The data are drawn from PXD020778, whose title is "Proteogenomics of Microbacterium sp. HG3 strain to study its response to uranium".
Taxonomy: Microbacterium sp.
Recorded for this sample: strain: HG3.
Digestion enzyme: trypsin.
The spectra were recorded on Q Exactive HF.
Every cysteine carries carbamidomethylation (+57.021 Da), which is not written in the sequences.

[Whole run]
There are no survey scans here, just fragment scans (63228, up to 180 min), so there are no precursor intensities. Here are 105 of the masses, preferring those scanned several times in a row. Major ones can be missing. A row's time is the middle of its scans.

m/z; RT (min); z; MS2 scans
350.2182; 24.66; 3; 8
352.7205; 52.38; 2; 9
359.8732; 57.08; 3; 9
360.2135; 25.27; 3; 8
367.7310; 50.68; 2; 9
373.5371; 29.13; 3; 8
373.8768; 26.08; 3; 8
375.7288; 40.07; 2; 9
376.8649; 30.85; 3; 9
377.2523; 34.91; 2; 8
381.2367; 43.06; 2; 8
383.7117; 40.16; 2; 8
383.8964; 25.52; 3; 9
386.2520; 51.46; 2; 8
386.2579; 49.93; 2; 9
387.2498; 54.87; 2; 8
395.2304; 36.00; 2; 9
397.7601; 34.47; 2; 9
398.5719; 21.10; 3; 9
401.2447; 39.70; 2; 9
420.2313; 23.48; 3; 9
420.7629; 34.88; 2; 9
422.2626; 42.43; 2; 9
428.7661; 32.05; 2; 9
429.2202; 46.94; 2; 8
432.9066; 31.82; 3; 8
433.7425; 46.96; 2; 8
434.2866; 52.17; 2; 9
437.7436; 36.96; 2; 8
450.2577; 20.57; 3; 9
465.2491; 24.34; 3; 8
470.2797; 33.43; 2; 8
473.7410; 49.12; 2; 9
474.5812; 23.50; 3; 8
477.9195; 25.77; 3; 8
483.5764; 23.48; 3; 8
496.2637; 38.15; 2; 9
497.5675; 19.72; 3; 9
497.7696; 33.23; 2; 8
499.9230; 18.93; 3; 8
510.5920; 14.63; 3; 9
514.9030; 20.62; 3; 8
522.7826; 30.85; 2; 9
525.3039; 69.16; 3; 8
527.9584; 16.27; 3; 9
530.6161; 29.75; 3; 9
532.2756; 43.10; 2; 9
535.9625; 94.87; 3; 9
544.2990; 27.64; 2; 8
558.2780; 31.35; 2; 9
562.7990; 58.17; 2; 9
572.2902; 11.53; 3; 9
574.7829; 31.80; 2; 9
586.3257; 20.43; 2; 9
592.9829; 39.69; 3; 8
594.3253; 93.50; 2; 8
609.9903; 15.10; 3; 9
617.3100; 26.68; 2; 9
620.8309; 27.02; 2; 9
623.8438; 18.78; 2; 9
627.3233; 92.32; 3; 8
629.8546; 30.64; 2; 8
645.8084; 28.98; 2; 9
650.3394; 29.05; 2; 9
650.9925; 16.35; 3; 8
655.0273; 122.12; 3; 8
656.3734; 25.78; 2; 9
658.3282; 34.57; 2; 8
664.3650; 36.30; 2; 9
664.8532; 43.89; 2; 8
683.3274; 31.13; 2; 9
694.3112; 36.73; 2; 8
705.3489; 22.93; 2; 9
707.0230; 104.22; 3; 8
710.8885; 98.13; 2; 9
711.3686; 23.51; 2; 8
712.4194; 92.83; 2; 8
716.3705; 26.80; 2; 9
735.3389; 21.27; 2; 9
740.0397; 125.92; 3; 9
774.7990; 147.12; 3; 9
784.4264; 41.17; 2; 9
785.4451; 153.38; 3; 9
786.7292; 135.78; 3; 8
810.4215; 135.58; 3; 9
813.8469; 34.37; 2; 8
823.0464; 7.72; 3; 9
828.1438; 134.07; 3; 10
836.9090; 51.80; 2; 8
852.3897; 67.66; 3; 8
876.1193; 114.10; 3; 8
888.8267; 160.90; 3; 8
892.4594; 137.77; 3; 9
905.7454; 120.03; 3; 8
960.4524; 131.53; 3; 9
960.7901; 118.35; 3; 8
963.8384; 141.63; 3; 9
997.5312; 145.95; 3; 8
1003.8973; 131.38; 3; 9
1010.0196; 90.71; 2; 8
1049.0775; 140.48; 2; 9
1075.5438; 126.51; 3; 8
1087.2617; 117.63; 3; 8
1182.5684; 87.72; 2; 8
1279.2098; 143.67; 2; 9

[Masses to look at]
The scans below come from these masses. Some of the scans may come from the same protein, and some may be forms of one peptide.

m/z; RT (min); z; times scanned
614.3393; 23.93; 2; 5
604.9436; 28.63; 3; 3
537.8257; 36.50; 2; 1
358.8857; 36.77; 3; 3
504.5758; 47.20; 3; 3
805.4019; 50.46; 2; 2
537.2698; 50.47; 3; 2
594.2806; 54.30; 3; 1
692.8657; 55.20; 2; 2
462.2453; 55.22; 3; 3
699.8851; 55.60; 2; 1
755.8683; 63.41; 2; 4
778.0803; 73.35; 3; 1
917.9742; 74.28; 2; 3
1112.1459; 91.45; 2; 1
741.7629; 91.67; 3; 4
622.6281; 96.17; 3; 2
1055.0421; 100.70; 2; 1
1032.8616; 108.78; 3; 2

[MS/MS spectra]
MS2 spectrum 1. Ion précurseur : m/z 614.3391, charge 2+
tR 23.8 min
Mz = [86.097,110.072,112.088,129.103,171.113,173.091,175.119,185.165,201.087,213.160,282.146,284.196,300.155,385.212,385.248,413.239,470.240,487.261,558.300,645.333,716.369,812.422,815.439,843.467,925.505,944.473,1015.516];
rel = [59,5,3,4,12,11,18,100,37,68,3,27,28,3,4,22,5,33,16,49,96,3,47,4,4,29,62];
Fragment matches: 175.119 = y1, 487.261 = y4, 558.300 = y5, 645.333 = y6, 716.369 = y7, 815.439 = y8, 944.473 = y9, 1015.516 = y10, 213.160 = b2, 284.196 = b3, 413.239 = b4, 470.240 = y4-NH3, 185.165 = a2, 171.113 = int. VA, 173.091 = int. AE-CO, 201.087 = int. AE, 282.146 = int. VAE-H2O, 300.155 = int. VAE, 86.097 = L/I immonium, 112.088 = R-NH3 immonium
Peptide candidates:
* LVAEVASAPNTR - 99%
From: histidine kinase (F6W70_06040, A0AAD3X433, Microbacterium maritypicum)

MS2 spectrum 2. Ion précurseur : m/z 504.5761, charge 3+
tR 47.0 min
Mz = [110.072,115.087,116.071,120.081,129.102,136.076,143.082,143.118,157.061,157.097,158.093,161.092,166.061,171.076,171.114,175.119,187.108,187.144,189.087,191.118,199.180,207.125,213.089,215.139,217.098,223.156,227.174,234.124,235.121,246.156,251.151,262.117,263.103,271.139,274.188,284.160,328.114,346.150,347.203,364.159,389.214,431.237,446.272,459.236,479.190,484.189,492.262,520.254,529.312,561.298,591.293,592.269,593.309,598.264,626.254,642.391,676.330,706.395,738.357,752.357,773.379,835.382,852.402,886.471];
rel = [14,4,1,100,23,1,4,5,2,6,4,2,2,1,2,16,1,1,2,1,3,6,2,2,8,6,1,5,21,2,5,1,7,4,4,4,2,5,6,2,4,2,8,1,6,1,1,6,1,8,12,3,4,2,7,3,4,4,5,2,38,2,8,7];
Fragment matches: 175.119 = y1, 246.156 = y2, 446.272 = y4, 171.114 = b2, 158.093 = y1-NH3, 143.118 = a2, 136.076 = Y immonium
Peptide candidates:
* IGNQQQYM(+15.99)SSLAR - 85%
From: Transcriptional regulator (MLI01_27080, A0A4Y4BD37, Microbacterium maritypicum)
Probably mixed in: GVNFAMVDR (2+, m/z 504.75): 157.097 = b2, 271.139 = b3, 389.214 = y3, 520.254 = y4, 591.293 = y5, 738.357 = y6, 852.402 = y7

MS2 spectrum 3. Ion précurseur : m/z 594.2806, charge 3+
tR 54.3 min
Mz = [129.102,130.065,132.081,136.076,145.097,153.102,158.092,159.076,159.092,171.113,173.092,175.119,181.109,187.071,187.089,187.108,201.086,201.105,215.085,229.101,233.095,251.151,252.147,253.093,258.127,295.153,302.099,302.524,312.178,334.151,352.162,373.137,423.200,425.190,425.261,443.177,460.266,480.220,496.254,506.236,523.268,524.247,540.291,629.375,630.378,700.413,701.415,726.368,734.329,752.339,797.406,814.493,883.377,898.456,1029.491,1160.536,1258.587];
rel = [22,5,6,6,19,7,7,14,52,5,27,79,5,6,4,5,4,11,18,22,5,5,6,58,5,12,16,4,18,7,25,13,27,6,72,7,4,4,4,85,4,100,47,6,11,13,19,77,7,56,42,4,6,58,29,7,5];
Fragment matches: 175.119 = y1, 312.178 = y2, 425.261 = y3, 540.291 = y4, 726.368 = y5, 797.406 = y6, 898.456 = y7, 1029.491 = y8, 1160.536 = y9, 253.093 = b2, 352.162 = b3, 423.200 = b4, 524.247 = b5, 752.339 = b7, 883.377 = b8, 158.092 = y1-NH3, 295.153 = y2-NH3, 523.268 = y4-NH3, 334.151 = b3-H2O, 506.236 = b5-H2O, 734.329 = b7-H2O, 496.254 = a5, 145.097 = int. AT-CO, 171.113 = int. VA, 173.092 = int. AT, 201.105 = int. PM-CO, 215.085 = int. MT-H2O, 229.101 = int. PM, 233.095 = int. MT, 251.151 = int. LH, 159.092 = W immonium
Peptide candidates:
* HDVATPMMTAWDLHR - 99%

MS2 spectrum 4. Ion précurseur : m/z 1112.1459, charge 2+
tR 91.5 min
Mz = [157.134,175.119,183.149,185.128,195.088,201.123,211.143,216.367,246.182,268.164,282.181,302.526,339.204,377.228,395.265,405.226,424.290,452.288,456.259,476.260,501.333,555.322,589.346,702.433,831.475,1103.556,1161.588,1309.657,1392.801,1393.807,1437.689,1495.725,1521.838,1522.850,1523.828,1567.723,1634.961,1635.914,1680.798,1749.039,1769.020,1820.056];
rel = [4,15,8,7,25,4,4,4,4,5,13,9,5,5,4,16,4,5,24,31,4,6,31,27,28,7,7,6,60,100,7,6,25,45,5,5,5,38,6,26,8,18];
Fragment matches: 175.119 = y1, 456.259 = y4, 555.322 = y5, 1392.801 = y13, 1521.838 = y14, 195.088 = b2, 405.226 = b4, 476.260 = b5, 589.346 = b6, 702.433 = b7, 831.475 = b8, 377.228 = a4, 157.134 = int. IA-CO, 183.149 = int. PI-CO, 185.128 = int. IA, 211.143 = int. PI, 268.164 = int. GPI, 282.181 = int. PIA, 339.204 = int. GPIA, 395.265 = int. PIAL, 1393.807 = y13 M+1, 1522.850 = y14 M+1
Peptide candidates:
* HGPIALIEPGQPVFVLVPSPR - 90%
From: Glutamine--fructose-6-phosphate transaminase (Isomerizing) (glmS, A0ACD4B807, Microbacterium maritypicum)

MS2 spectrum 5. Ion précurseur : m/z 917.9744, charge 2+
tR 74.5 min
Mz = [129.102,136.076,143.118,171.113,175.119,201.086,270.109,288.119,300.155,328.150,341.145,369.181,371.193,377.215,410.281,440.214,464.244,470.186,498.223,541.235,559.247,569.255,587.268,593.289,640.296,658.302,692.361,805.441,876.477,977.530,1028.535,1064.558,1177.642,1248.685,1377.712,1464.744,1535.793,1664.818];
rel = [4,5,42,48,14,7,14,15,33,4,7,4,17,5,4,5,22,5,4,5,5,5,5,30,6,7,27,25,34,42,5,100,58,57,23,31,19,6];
Fragment matches: 175.119 = y1, 377.215 = y3, 464.244 = y4, 593.289 = y5, 692.361 = y6, 805.441 = y7, 876.477 = y8, 977.530 = y9, 1064.558 = y10, 1177.642 = y11, 1248.685 = y12, 1377.712 = y13, 1464.744 = y14, 1535.793 = y15, 1664.818 = y16, 171.113 = b2, 300.155 = b3, 371.193 = b4, 587.268 = b6, 658.302 = b7, 440.214 = b5-H2O, 569.255 = b6-H2O, 640.296 = b7-H2O, 143.118 = a2, 201.086 = int. EA, 270.109 = int. EAS-H2O, 288.119 = int. EAS
Peptide candidates:
* AVEASEALSTALVESTTR - 99%

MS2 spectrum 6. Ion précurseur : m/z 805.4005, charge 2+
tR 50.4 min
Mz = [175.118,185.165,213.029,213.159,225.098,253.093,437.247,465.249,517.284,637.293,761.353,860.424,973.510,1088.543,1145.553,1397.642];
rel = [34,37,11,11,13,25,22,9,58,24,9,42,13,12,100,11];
Fragment matches: 175.118 = y1, 517.284 = y4, 761.353 = y6, 860.424 = y7, 973.510 = y8, 1088.543 = y9, 1145.553 = y10, 1397.642 = y12, 213.159 = b2, 465.249 = b4, 637.293 = b6, 185.165 = a2, 437.247 = a4, 225.098 = int. DH-CO, 253.093 = int. DH
Peptide candidates:
* IVDHGDIVEDGWVR - 99%

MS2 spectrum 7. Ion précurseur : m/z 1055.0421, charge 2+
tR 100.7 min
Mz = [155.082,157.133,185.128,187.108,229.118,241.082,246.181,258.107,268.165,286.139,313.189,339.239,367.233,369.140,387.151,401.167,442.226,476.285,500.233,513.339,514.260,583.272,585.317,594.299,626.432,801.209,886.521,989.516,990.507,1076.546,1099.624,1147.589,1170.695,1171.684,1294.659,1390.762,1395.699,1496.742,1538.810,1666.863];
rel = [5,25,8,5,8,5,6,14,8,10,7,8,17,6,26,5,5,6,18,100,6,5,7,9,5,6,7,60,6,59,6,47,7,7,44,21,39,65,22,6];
Fragment matches: 594.299 = y5, 989.516 = y9, 1076.546 = y10, 1147.589 = y11, 1294.659 = y12, 1395.699 = y13, 1496.742 = y14, 1666.863 = y16, 229.118 = b2, 500.233 = b5, 157.133 = int. AL-CO, 185.128 = int. AL, 286.139 = int. DGI, 387.151 = int. DVDG
Peptide candidates:
* IDVDGITTFASPNALSAFNR - 80%
* LDVDGITTFASPNALSAFNR - 10%
From: histidine kinase (F6W70_06040, A0AAD3X433, Microbacterium maritypicum)

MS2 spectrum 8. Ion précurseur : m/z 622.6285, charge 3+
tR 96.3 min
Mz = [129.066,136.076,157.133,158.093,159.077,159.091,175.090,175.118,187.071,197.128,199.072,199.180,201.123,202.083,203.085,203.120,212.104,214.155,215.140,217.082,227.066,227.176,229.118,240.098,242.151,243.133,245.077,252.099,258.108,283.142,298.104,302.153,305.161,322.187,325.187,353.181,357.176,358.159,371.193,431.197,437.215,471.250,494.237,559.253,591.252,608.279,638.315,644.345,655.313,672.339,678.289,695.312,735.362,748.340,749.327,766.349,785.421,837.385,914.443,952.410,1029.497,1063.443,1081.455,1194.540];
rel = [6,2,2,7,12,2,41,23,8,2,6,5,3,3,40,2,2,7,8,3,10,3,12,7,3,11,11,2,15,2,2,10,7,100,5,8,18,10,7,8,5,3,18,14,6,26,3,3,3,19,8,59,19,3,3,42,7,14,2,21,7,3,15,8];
Fragment matches: 175.118 = y1, 322.187 = y2, 437.215 = y3, 494.237 = y4, 608.279 = y5, 695.312 = y6, 766.349 = y7, 837.385 = y8, 952.410 = y9, 1081.455 = y10, 1194.540 = y11, 203.085 = b2, 302.153 = b3, 431.197 = b4, 559.253 = b5, 672.339 = b6, 785.421 = b7, 1029.497 = b9, 158.093 = y1-NH3, 305.161 = y2-NH3, 591.252 = y5-NH3, 678.289 = y6-NH3, 748.340 = y7-H2O, 749.327 = y7-NH3, 1063.443 = y10-H2O, 655.313 = b6-NH3, 175.090 = a2, 644.345 = a6, 159.077 = int. AS, 187.071 = int. DA, 199.180 = int. IL-CO, 201.123 = int. VE-CO, 202.083 = int. SN, 214.155 = int. QI-CO, 215.140 = int. LE-CO, 217.082 = int. ED-CO, 227.066 = int. ED-H2O, 227.176 = int. IL, 229.118 = int. VE, 240.098 = int. EQ-H2O, 242.151 = int. QI, 243.133 = int. LE, 245.077 = int. ED, 258.108 = int. EQ, 353.181 = int. EQI-H2O, 357.176 = int. VEQ, 358.159 = int. LED, 371.193 = int. EQI
Peptide candidates:
* AMVEQILEDAASNGDFR - 99%

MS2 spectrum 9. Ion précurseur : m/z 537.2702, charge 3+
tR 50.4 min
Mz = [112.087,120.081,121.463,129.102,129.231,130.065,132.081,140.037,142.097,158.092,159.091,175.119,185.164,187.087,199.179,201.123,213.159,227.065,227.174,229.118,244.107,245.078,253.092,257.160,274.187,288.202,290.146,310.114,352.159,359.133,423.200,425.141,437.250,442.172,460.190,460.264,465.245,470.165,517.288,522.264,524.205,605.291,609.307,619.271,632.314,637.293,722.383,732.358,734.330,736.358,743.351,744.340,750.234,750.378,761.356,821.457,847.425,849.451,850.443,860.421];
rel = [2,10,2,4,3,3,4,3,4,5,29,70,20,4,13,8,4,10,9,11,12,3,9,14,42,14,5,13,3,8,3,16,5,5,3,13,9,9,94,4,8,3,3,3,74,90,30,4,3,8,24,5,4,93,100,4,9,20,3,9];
The same neutral mass as scan 6, at another charge and at about the same time. Recurring here: scan 6's b2, b4, b6, y1, y4, y6 and y7.
Fragment matches: 175.119 = y1, 274.187 = y2, 460.264 = y3, 517.288 = y4, 632.314 = y5, 761.356 = y6, 860.421 = y7, 213.159 = b2, 465.245 = b4, 522.264 = b5, 637.293 = b6, 750.378 = b7, 849.451 = b8, 158.092 = y1-NH3, 257.160 = y2-NH3, 743.351 = y6-H2O, 185.164 = a2, 437.250 = a4, 722.383 = a7, 201.123 = int. DI-CO, 227.065 = int. ED-H2O, 229.118 = int. DI, 244.107 = int. GW, 245.078 = int. ED, 253.092 = int. DH, 310.114 = int. DHG, 352.159 = int. VDH, 359.133 = int. DGW, 423.200 = int. HGDI, 425.141 = int. DHGD, 112.087 = R-NH3 immonium, 159.091 = W immonium
Peptide candidates:
* IVDHGDIVEDGWVR - 99%

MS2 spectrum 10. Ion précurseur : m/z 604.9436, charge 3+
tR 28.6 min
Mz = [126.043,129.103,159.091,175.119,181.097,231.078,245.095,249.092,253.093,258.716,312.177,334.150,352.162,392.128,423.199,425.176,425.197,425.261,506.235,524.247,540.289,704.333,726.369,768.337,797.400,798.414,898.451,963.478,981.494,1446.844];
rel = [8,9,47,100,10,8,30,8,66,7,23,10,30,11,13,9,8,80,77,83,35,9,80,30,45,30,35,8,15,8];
Relative to scan 3, this peptide measures about 31.99 Da heavier. Shared peaks include that scan's b5, y1, y2, y3, y4, y5, y6 and y7.
Fragment matches: 175.119 = y1, 312.177 = y2, 425.261 = y3, 540.289 = y4, 726.369 = y5, 797.400 = y6, 898.451 = y7, 253.093 = b2, 352.162 = b3, 423.199 = b4, 524.247 = b5, 768.337 = b7, 981.494 = y8-CH4SO, 334.150 = b3-H2O, 506.235 = b5-H2O, 704.333 = b7-CH4SO, 231.078 = int. M(+15.99)T-H2O, 245.095 = int. PM(+15.99), 249.092 = int. M(+15.99)T, 392.128 = int. PM(+15.99)M(+15.99), 159.091 = W immonium
Peptide candidates:
* HDVATPM(+15.99)M(+15.99)TAWDLHR - 99%

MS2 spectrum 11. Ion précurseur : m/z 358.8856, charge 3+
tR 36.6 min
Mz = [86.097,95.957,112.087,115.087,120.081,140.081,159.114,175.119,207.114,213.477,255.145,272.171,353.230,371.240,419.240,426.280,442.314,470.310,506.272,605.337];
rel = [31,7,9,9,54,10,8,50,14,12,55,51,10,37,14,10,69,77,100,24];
Fragment matches: 175.119 = y1, 272.171 = y2, 419.240 = y3, 506.272 = y4, 605.337 = y5, 371.240 = b3, 470.310 = b4, 255.145 = y2-NH3, 353.230 = b3-H2O, 442.314 = a4, 86.097 = L/I immonium, 112.087 = R-NH3 immonium, 120.081 = F immonium
Peptide candidates:
* RITVVSFPR - 99%
From: Transcriptional regulator (MLI01_27080, A0A4Y4BD37, Microbacterium maritypicum)

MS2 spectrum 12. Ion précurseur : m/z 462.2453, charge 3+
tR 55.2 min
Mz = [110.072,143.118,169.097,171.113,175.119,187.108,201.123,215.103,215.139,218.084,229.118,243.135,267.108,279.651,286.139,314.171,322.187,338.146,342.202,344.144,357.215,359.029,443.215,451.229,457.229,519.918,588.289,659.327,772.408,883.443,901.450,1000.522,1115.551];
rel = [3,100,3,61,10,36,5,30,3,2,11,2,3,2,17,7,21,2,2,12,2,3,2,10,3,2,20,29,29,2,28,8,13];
Fragment matches: 175.119 = y1, 322.187 = y2, 451.229 = y3, 588.289 = y4, 659.327 = y5, 772.408 = y6, 901.450 = y7, 1000.522 = y8, 1115.551 = y9, 171.113 = b2, 883.443 = y7-H2O, 143.118 = a2, 187.108 = int. VD-CO, 201.123 = int. VE-CO, 215.103 = int. VD, 215.139 = int. EL-CO, 229.118 = int. VE, 243.135 = int. EL, 267.108 = int. HE, 286.139 = int. AVD, 314.171 = int. VDV, 338.146 = int. AHE, 342.202 = int. VEL, 344.144 = int. DVE, 443.215 = int. VDVE, 457.229 = int. DVEL, 110.072 = H immonium
Peptide candidates:
* VAVDVELAHEFR - 99%
From: Glutamine--fructose-6-phosphate transaminase (Isomerizing) (glmS, A0ACD4B807, Microbacterium maritypicum)

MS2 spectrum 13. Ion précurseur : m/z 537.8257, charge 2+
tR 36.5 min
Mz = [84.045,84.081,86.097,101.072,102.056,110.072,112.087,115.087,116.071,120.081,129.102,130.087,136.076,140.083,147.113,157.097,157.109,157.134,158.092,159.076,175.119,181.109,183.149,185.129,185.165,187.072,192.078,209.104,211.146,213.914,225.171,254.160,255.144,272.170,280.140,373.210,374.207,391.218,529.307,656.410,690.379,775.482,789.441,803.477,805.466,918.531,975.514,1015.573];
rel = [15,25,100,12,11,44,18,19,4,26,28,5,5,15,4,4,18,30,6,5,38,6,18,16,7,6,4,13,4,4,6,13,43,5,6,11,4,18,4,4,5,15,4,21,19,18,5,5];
Fragment matches: 175.119 = y1, 272.170 = y2, 805.466 = y7, 918.531 = y8, 656.410 = b6, 803.477 = b7, 157.109 = y1-H2O, 158.092 = y1-NH3, 254.160 = y2-H2O, 255.144 = y2-NH3, 775.482 = a7, 529.307 = precursor-NH3++, 86.097 = L/I immonium, 112.087 = R-NH3 immonium, 120.081 = F immonium
Peptide candidates:
* RITVVSFPR - 95%
From: Transcriptional regulator (MLI01_27080, A0A4Y4BD37, Microbacterium maritypicum)

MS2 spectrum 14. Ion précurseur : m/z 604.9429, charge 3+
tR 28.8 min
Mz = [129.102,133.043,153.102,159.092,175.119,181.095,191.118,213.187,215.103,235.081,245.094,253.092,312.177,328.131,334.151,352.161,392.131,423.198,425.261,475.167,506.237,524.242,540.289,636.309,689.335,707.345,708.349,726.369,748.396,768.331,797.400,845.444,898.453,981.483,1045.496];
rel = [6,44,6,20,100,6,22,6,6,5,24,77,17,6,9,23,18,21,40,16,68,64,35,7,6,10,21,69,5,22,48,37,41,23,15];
Same precursor as scan 10 and at about the same time. Recurring here: scan 10's b7, y1, y2, y3, y4, y5, y6 and y7.
Fragment matches: 175.119 = y1, 312.177 = y2, 425.261 = y3, 540.289 = y4, 726.369 = y5, 797.400 = y6, 898.453 = y7, 1045.496 = y8, 253.092 = b2, 352.161 = b3, 423.198 = b4, 524.242 = b5, 768.331 = b7, 708.349 = y5-H2O, 981.483 = y8-CH4SO, 235.081 = b2-H2O, 334.151 = b3-H2O, 506.237 = b5-H2O, 215.103 = int. DV, 245.094 = int. PM(+15.99), 392.131 = int. PM(+15.99)M(+15.99), 159.092 = W immonium
Peptide candidates:
* HDVATPM(+15.99)M(+15.99)TAWDLHR - 99%
Probably mixed in: QHDALAAVCPGTVNTTR (3+, m/z 604.30): 636.309 = b6, 707.345 = b7, 748.396 = y7, 845.444 = y8

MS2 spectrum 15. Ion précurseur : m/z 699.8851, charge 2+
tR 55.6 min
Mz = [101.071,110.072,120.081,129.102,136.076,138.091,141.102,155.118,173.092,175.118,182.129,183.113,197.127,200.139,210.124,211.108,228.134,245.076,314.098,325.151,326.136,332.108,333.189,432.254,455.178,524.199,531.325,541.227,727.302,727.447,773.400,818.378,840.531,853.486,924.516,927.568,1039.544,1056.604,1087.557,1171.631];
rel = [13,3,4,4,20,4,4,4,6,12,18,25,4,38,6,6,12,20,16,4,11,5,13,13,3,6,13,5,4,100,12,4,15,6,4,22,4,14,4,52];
Fragment matches: 175.118 = y1, 333.189 = y3, 432.254 = y4, 531.325 = y5, 727.447 = y7, 840.531 = y8, 927.568 = y9, 1056.604 = y10, 1171.631 = y11, 228.134 = b2, 210.124 = b2-H2O, 211.108 = b2-NH3, 325.151 = b3-H2O, 326.136 = b3-NH3, 455.178 = b4-NH3, 541.227 = b5-H2O, 101.071 = a1, 200.139 = a2, 197.127 = int. PV, 245.076 = int. DE, 314.098 = int. DES-H2O, 332.108 = int. DES
Peptide candidates:
* QVDESLPVVVTGR - 99%
From: histidine kinase (F6W70_06040, A0AAD3X433, Microbacterium maritypicum)

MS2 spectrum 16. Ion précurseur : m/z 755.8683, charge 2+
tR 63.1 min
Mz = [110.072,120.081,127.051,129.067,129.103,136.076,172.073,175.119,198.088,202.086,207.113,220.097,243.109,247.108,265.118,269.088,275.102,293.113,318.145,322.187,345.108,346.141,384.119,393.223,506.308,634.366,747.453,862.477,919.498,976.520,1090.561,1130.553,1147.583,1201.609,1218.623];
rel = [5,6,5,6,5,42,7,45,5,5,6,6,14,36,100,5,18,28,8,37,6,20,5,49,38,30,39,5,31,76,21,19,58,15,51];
Fragment matches: 175.119 = y1, 322.187 = y2, 393.223 = y3, 506.308 = y4, 634.366 = y5, 747.453 = y6, 862.477 = y7, 919.498 = y8, 976.520 = y9, 1090.561 = y10, 1147.583 = y11, 1218.623 = y12, 293.113 = b2, 1130.553 = y11-NH3, 275.102 = b2-H2O, 346.141 = b3-H2O, 265.118 = a2, 129.067 = int. AG, 172.073 = int. GN, 243.109 = int. AGN, 120.081 = F immonium, 136.076 = Y immonium
Peptide candidates:
* EYAGNGGDLQLAFR - 99%
From: Glutamine--fructose-6-phosphate transaminase (Isomerizing) (glmS, A0ACD4B807, Microbacterium maritypicum)

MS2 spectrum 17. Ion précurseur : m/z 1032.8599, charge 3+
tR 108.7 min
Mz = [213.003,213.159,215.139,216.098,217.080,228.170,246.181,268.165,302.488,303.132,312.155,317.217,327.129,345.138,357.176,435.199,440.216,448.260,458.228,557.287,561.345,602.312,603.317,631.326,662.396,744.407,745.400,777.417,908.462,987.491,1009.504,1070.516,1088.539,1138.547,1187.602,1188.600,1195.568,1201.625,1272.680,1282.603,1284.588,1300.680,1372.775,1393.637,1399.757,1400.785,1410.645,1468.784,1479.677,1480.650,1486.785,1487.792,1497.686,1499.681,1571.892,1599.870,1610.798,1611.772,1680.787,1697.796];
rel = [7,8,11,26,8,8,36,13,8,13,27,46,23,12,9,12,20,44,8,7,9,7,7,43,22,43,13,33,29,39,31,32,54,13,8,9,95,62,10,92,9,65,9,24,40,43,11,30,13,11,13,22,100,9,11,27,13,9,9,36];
Fragment matches: 246.181 = y2, 317.217 = y3, 448.260 = y4, 561.345 = y5, 662.396 = y6, 777.417 = y7, 908.462 = y8, 1009.504 = y9, 1138.547 = y10, 1195.568 = y11, 1282.603 = y12, 1410.645 = y13, 1497.686 = y14, 1610.798 = y15, 1697.796 = y16, 435.199 = b3, 631.326 = b5, 744.407 = b6, 987.491 = b9, 1088.539 = b10, 1201.625 = b11, 1300.680 = b12, 1399.757 = b13, 1486.785 = b14, 1599.870 = b15, 228.170 = y2-H2O, 1393.637 = y13-NH3, 1479.677 = y14-H2O, 1480.650 = y14-NH3, 1680.787 = y16-NH3, 1070.516 = b10-H2O, 1468.784 = b14-H2O, 213.159 = int. VI, 215.139 = int. TL, 216.098 = int. SQ, 217.080 = int. DT, 303.132 = int. SQS, 312.155 = int. DPV, 345.138 = int. GADT, 357.176 = int. IGAD, 1487.792 = b14 M+1
Peptide candidates:
* YRDPVIGADTLVVSISQSGETMDTLMAVK - 99%
From: Glutamine--fructose-6-phosphate transaminase (Isomerizing) (glmS, A0ACD4B807, Microbacterium maritypicum)

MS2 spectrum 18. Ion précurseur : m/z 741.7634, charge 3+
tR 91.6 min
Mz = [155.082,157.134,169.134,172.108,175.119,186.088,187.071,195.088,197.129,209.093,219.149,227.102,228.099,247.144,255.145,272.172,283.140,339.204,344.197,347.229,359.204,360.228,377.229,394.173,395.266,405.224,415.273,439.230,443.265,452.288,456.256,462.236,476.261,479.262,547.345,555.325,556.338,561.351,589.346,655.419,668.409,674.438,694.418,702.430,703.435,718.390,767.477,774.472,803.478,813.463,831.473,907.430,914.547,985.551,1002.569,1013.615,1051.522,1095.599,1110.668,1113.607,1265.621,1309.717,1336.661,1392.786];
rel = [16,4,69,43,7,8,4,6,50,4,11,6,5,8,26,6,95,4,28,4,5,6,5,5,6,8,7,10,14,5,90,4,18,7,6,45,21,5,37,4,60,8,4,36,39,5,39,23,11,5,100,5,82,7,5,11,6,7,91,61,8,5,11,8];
Same neutral mass as scan 4, in a different charge state and at about the same time. Shared peaks include that scan's b4, b5, b6, b7, b8, y1, y4 and y5.
Fragment matches: 175.119 = y1, 272.172 = y2, 359.204 = y3, 456.256 = y4, 555.325 = y5, 668.409 = y6, 767.477 = y7, 914.547 = y8, 1013.615 = y9, 1110.668 = y10, 195.088 = b2, 405.224 = b4, 476.261 = b5, 589.346 = b6, 702.430 = b7, 831.473 = b8, 985.551 = b10, 1113.607 = b11, 1309.717 = b13, 255.145 = y2-NH3, 439.230 = y4-NH3, 813.463 = b8-H2O, 1095.599 = b11-H2O, 377.229 = a4, 561.351 = a6, 674.438 = a7, 803.478 = a8, 155.082 = int. GP, 169.134 = int. PV-CO, 186.088 = int. GQ, 197.129 = int. PV, 209.093 = int. EP-H2O, 219.149 = int. VF-CO, 227.102 = int. EP, 247.144 = int. VF, 283.140 = int. PGQ, 339.204 = int. GPIA, 344.197 = int. PVF, 360.228 = int. FVL, 395.266 = int. PIAL, 443.265 = int. PVFV, 479.262 = int. PGQPV, 655.419 = int. PVFVLV
Peptide candidates:
* HGPIALIEPGQPVFVLVPSPR - 99%
From: Glutamine--fructose-6-phosphate transaminase (Isomerizing) (glmS, A0ACD4B807, Microbacterium maritypicum)

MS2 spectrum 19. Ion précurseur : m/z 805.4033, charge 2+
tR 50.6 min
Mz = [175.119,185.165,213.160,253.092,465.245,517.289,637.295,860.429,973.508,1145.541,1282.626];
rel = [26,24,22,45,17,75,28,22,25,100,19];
The same neutral mass as scan 9, at another charge and at about the same time. The peaks in common include scan 9's b2, b4, b6, y1, y4 and y7.
Fragment matches: 175.119 = y1, 517.289 = y4, 860.429 = y7, 973.508 = y8, 1282.626 = y11, 213.160 = b2, 465.245 = b4, 637.295 = b6, 185.165 = a2, 253.092 = int. DH
Peptide candidates:
* IVDHGDIVEDGWVR - 99%

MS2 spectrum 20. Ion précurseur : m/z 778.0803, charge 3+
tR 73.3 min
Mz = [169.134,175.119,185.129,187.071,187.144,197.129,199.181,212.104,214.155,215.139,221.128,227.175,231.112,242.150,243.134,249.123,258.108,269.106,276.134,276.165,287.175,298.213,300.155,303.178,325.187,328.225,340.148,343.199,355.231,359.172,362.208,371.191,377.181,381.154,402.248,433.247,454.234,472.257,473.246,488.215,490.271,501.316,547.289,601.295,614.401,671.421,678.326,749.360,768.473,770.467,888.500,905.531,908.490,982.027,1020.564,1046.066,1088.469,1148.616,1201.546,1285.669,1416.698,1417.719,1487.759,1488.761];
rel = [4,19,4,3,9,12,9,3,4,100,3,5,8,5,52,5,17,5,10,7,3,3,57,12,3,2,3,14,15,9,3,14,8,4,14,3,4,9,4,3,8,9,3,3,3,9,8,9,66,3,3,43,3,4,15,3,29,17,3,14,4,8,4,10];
Fragment matches: 175.119 = y1, 303.178 = y3, 402.248 = y4, 501.316 = y5, 614.401 = y6, 671.421 = y7, 768.473 = y8, 905.531 = y9, 1020.564 = y10, 1148.616 = y11, 1285.669 = y12, 1416.698 = y13, 1487.759 = y14, 243.134 = b2, 300.155 = b3, 371.191 = b4, 888.500 = y9-NH3, 601.295 = b6-H2O, 215.139 = a2, 343.199 = a4, 185.129 = int. LA, 187.071 = int. EG, 199.181 = int. LL-CO, 221.128 = int. FT-CO, 227.175 = int. LL, 231.112 = int. FT-H2O, 249.123 = int. FT, 258.108 = int. EGA, 269.106 = int. MH, 276.134 = int. GAF, 298.213 = int. LLA, 328.225 = int. TLL, 362.208 = int. FTL, 377.181 = int. GAFT, 381.154 = int. HQD, 433.247 = int. AFTL
Peptide candidates:
* LEGAFTLLAMHQDHPGLVVGAR - 99%
From: Glutamine--fructose-6-phosphate transaminase (Isomerizing) (glmS, A0ACD4B807, Microbacterium maritypicum)

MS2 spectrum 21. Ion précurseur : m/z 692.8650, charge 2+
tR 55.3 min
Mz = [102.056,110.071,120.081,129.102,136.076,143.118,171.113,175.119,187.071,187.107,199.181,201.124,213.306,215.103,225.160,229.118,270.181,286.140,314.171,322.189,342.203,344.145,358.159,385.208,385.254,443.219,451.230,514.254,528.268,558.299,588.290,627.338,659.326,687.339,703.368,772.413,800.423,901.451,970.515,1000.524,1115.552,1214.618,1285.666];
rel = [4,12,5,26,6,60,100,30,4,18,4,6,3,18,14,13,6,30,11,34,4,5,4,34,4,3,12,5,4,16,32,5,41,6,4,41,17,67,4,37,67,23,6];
The same neutral mass as scan 12, in a different charge state and at about the same time. Recurring here: scan 12's y2, y3, y4, y5, y6, y7, y8 and y9.
Fragment matches: 175.119 = y1, 322.189 = y2, 451.230 = y3, 588.290 = y4, 659.326 = y5, 772.413 = y6, 901.451 = y7, 1000.524 = y8, 1115.552 = y9, 1214.618 = y10, 1285.666 = y11, 171.113 = b2, 270.181 = b3, 385.208 = b4, 143.118 = a2, 187.107 = int. VD-CO, 201.124 = int. VE-CO, 215.103 = int. VD, 229.118 = int. VE, 286.140 = int. AVD, 314.171 = int. VDV, 342.203 = int. VEL, 344.145 = int. DVE, 102.056 = E immonium, 110.071 = H immonium, 120.081 = F immonium
Peptide candidates:
* VAVDVELAHEFR - 99%
From: Glutamine--fructose-6-phosphate transaminase (Isomerizing) (glmS, A0ACD4B807, Microbacterium maritypicum)

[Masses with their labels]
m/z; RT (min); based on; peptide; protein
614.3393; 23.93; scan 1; LVAEVASAPNTR; histidine kinase (A0AAD3X433)
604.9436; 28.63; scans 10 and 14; HDVATPM(+15.99)M(+15.99)TAWDLHR; -
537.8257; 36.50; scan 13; RITVVSFPR; Transcriptional regulator (A0A4Y4BD37)
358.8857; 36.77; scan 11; RITVVSFPR; Transcriptional regulator (A0A4Y4BD37)
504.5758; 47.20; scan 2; IGNQQQYM(+15.99)SSLAR; Transcriptional regulator (A0A4Y4BD37)
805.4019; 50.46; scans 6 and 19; IVDHGDIVEDGWVR; -
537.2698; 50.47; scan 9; IVDHGDIVEDGWVR; -
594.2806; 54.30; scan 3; HDVATPMMTAWDLHR; -
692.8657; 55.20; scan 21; VAVDVELAHEFR; glmS
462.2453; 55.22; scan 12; VAVDVELAHEFR; glmS
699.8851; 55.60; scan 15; QVDESLPVVVTGR; histidine kinase (A0AAD3X433)
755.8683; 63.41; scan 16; EYAGNGGDLQLAFR; glmS
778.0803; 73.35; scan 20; LEGAFTLLAMHQDHPGLVVGAR; glmS
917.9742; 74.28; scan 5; AVEASEALSTALVESTTR; -
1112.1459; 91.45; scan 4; HGPIALIEPGQPVFVLVPSPR; glmS
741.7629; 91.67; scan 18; HGPIALIEPGQPVFVLVPSPR; glmS
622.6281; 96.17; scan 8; AMVEQILEDAASNGDFR; -
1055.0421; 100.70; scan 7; IDVDGITTFASPNALSAFNR (I or L uncertain); histidine kinase (A0AAD3X433)
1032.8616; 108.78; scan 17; YRDPVIGADTLVVSISQSGETMDTLMAVK; glmS

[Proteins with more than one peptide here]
- Scans 1, 7 and 15: 3 peptides of histidine kinase (F6W70_06040, A0AAD3X433, Microbacterium maritypicum). These scans cover residues 188-207, 232-244 and 369-380 of its 494 residues.
- Scans 2, 11 and 13: 2 peptides of Transcriptional regulator (MLI01_27080, A0A4Y4BD37, Microbacterium maritypicum). These scans cover residues 126-134 and 252-264 of its 417 residues.
- Scans 4, 12, 16, 17, 18, 20 and 21: 5 peptides of Glutamine--fructose-6-phosphate transaminase (Isomerizing) (glmS, A0ACD4B807, Microbacterium maritypicum). These scans cover residues 138-151, 157-178, 324-364 and 507-527 of its 615 residues.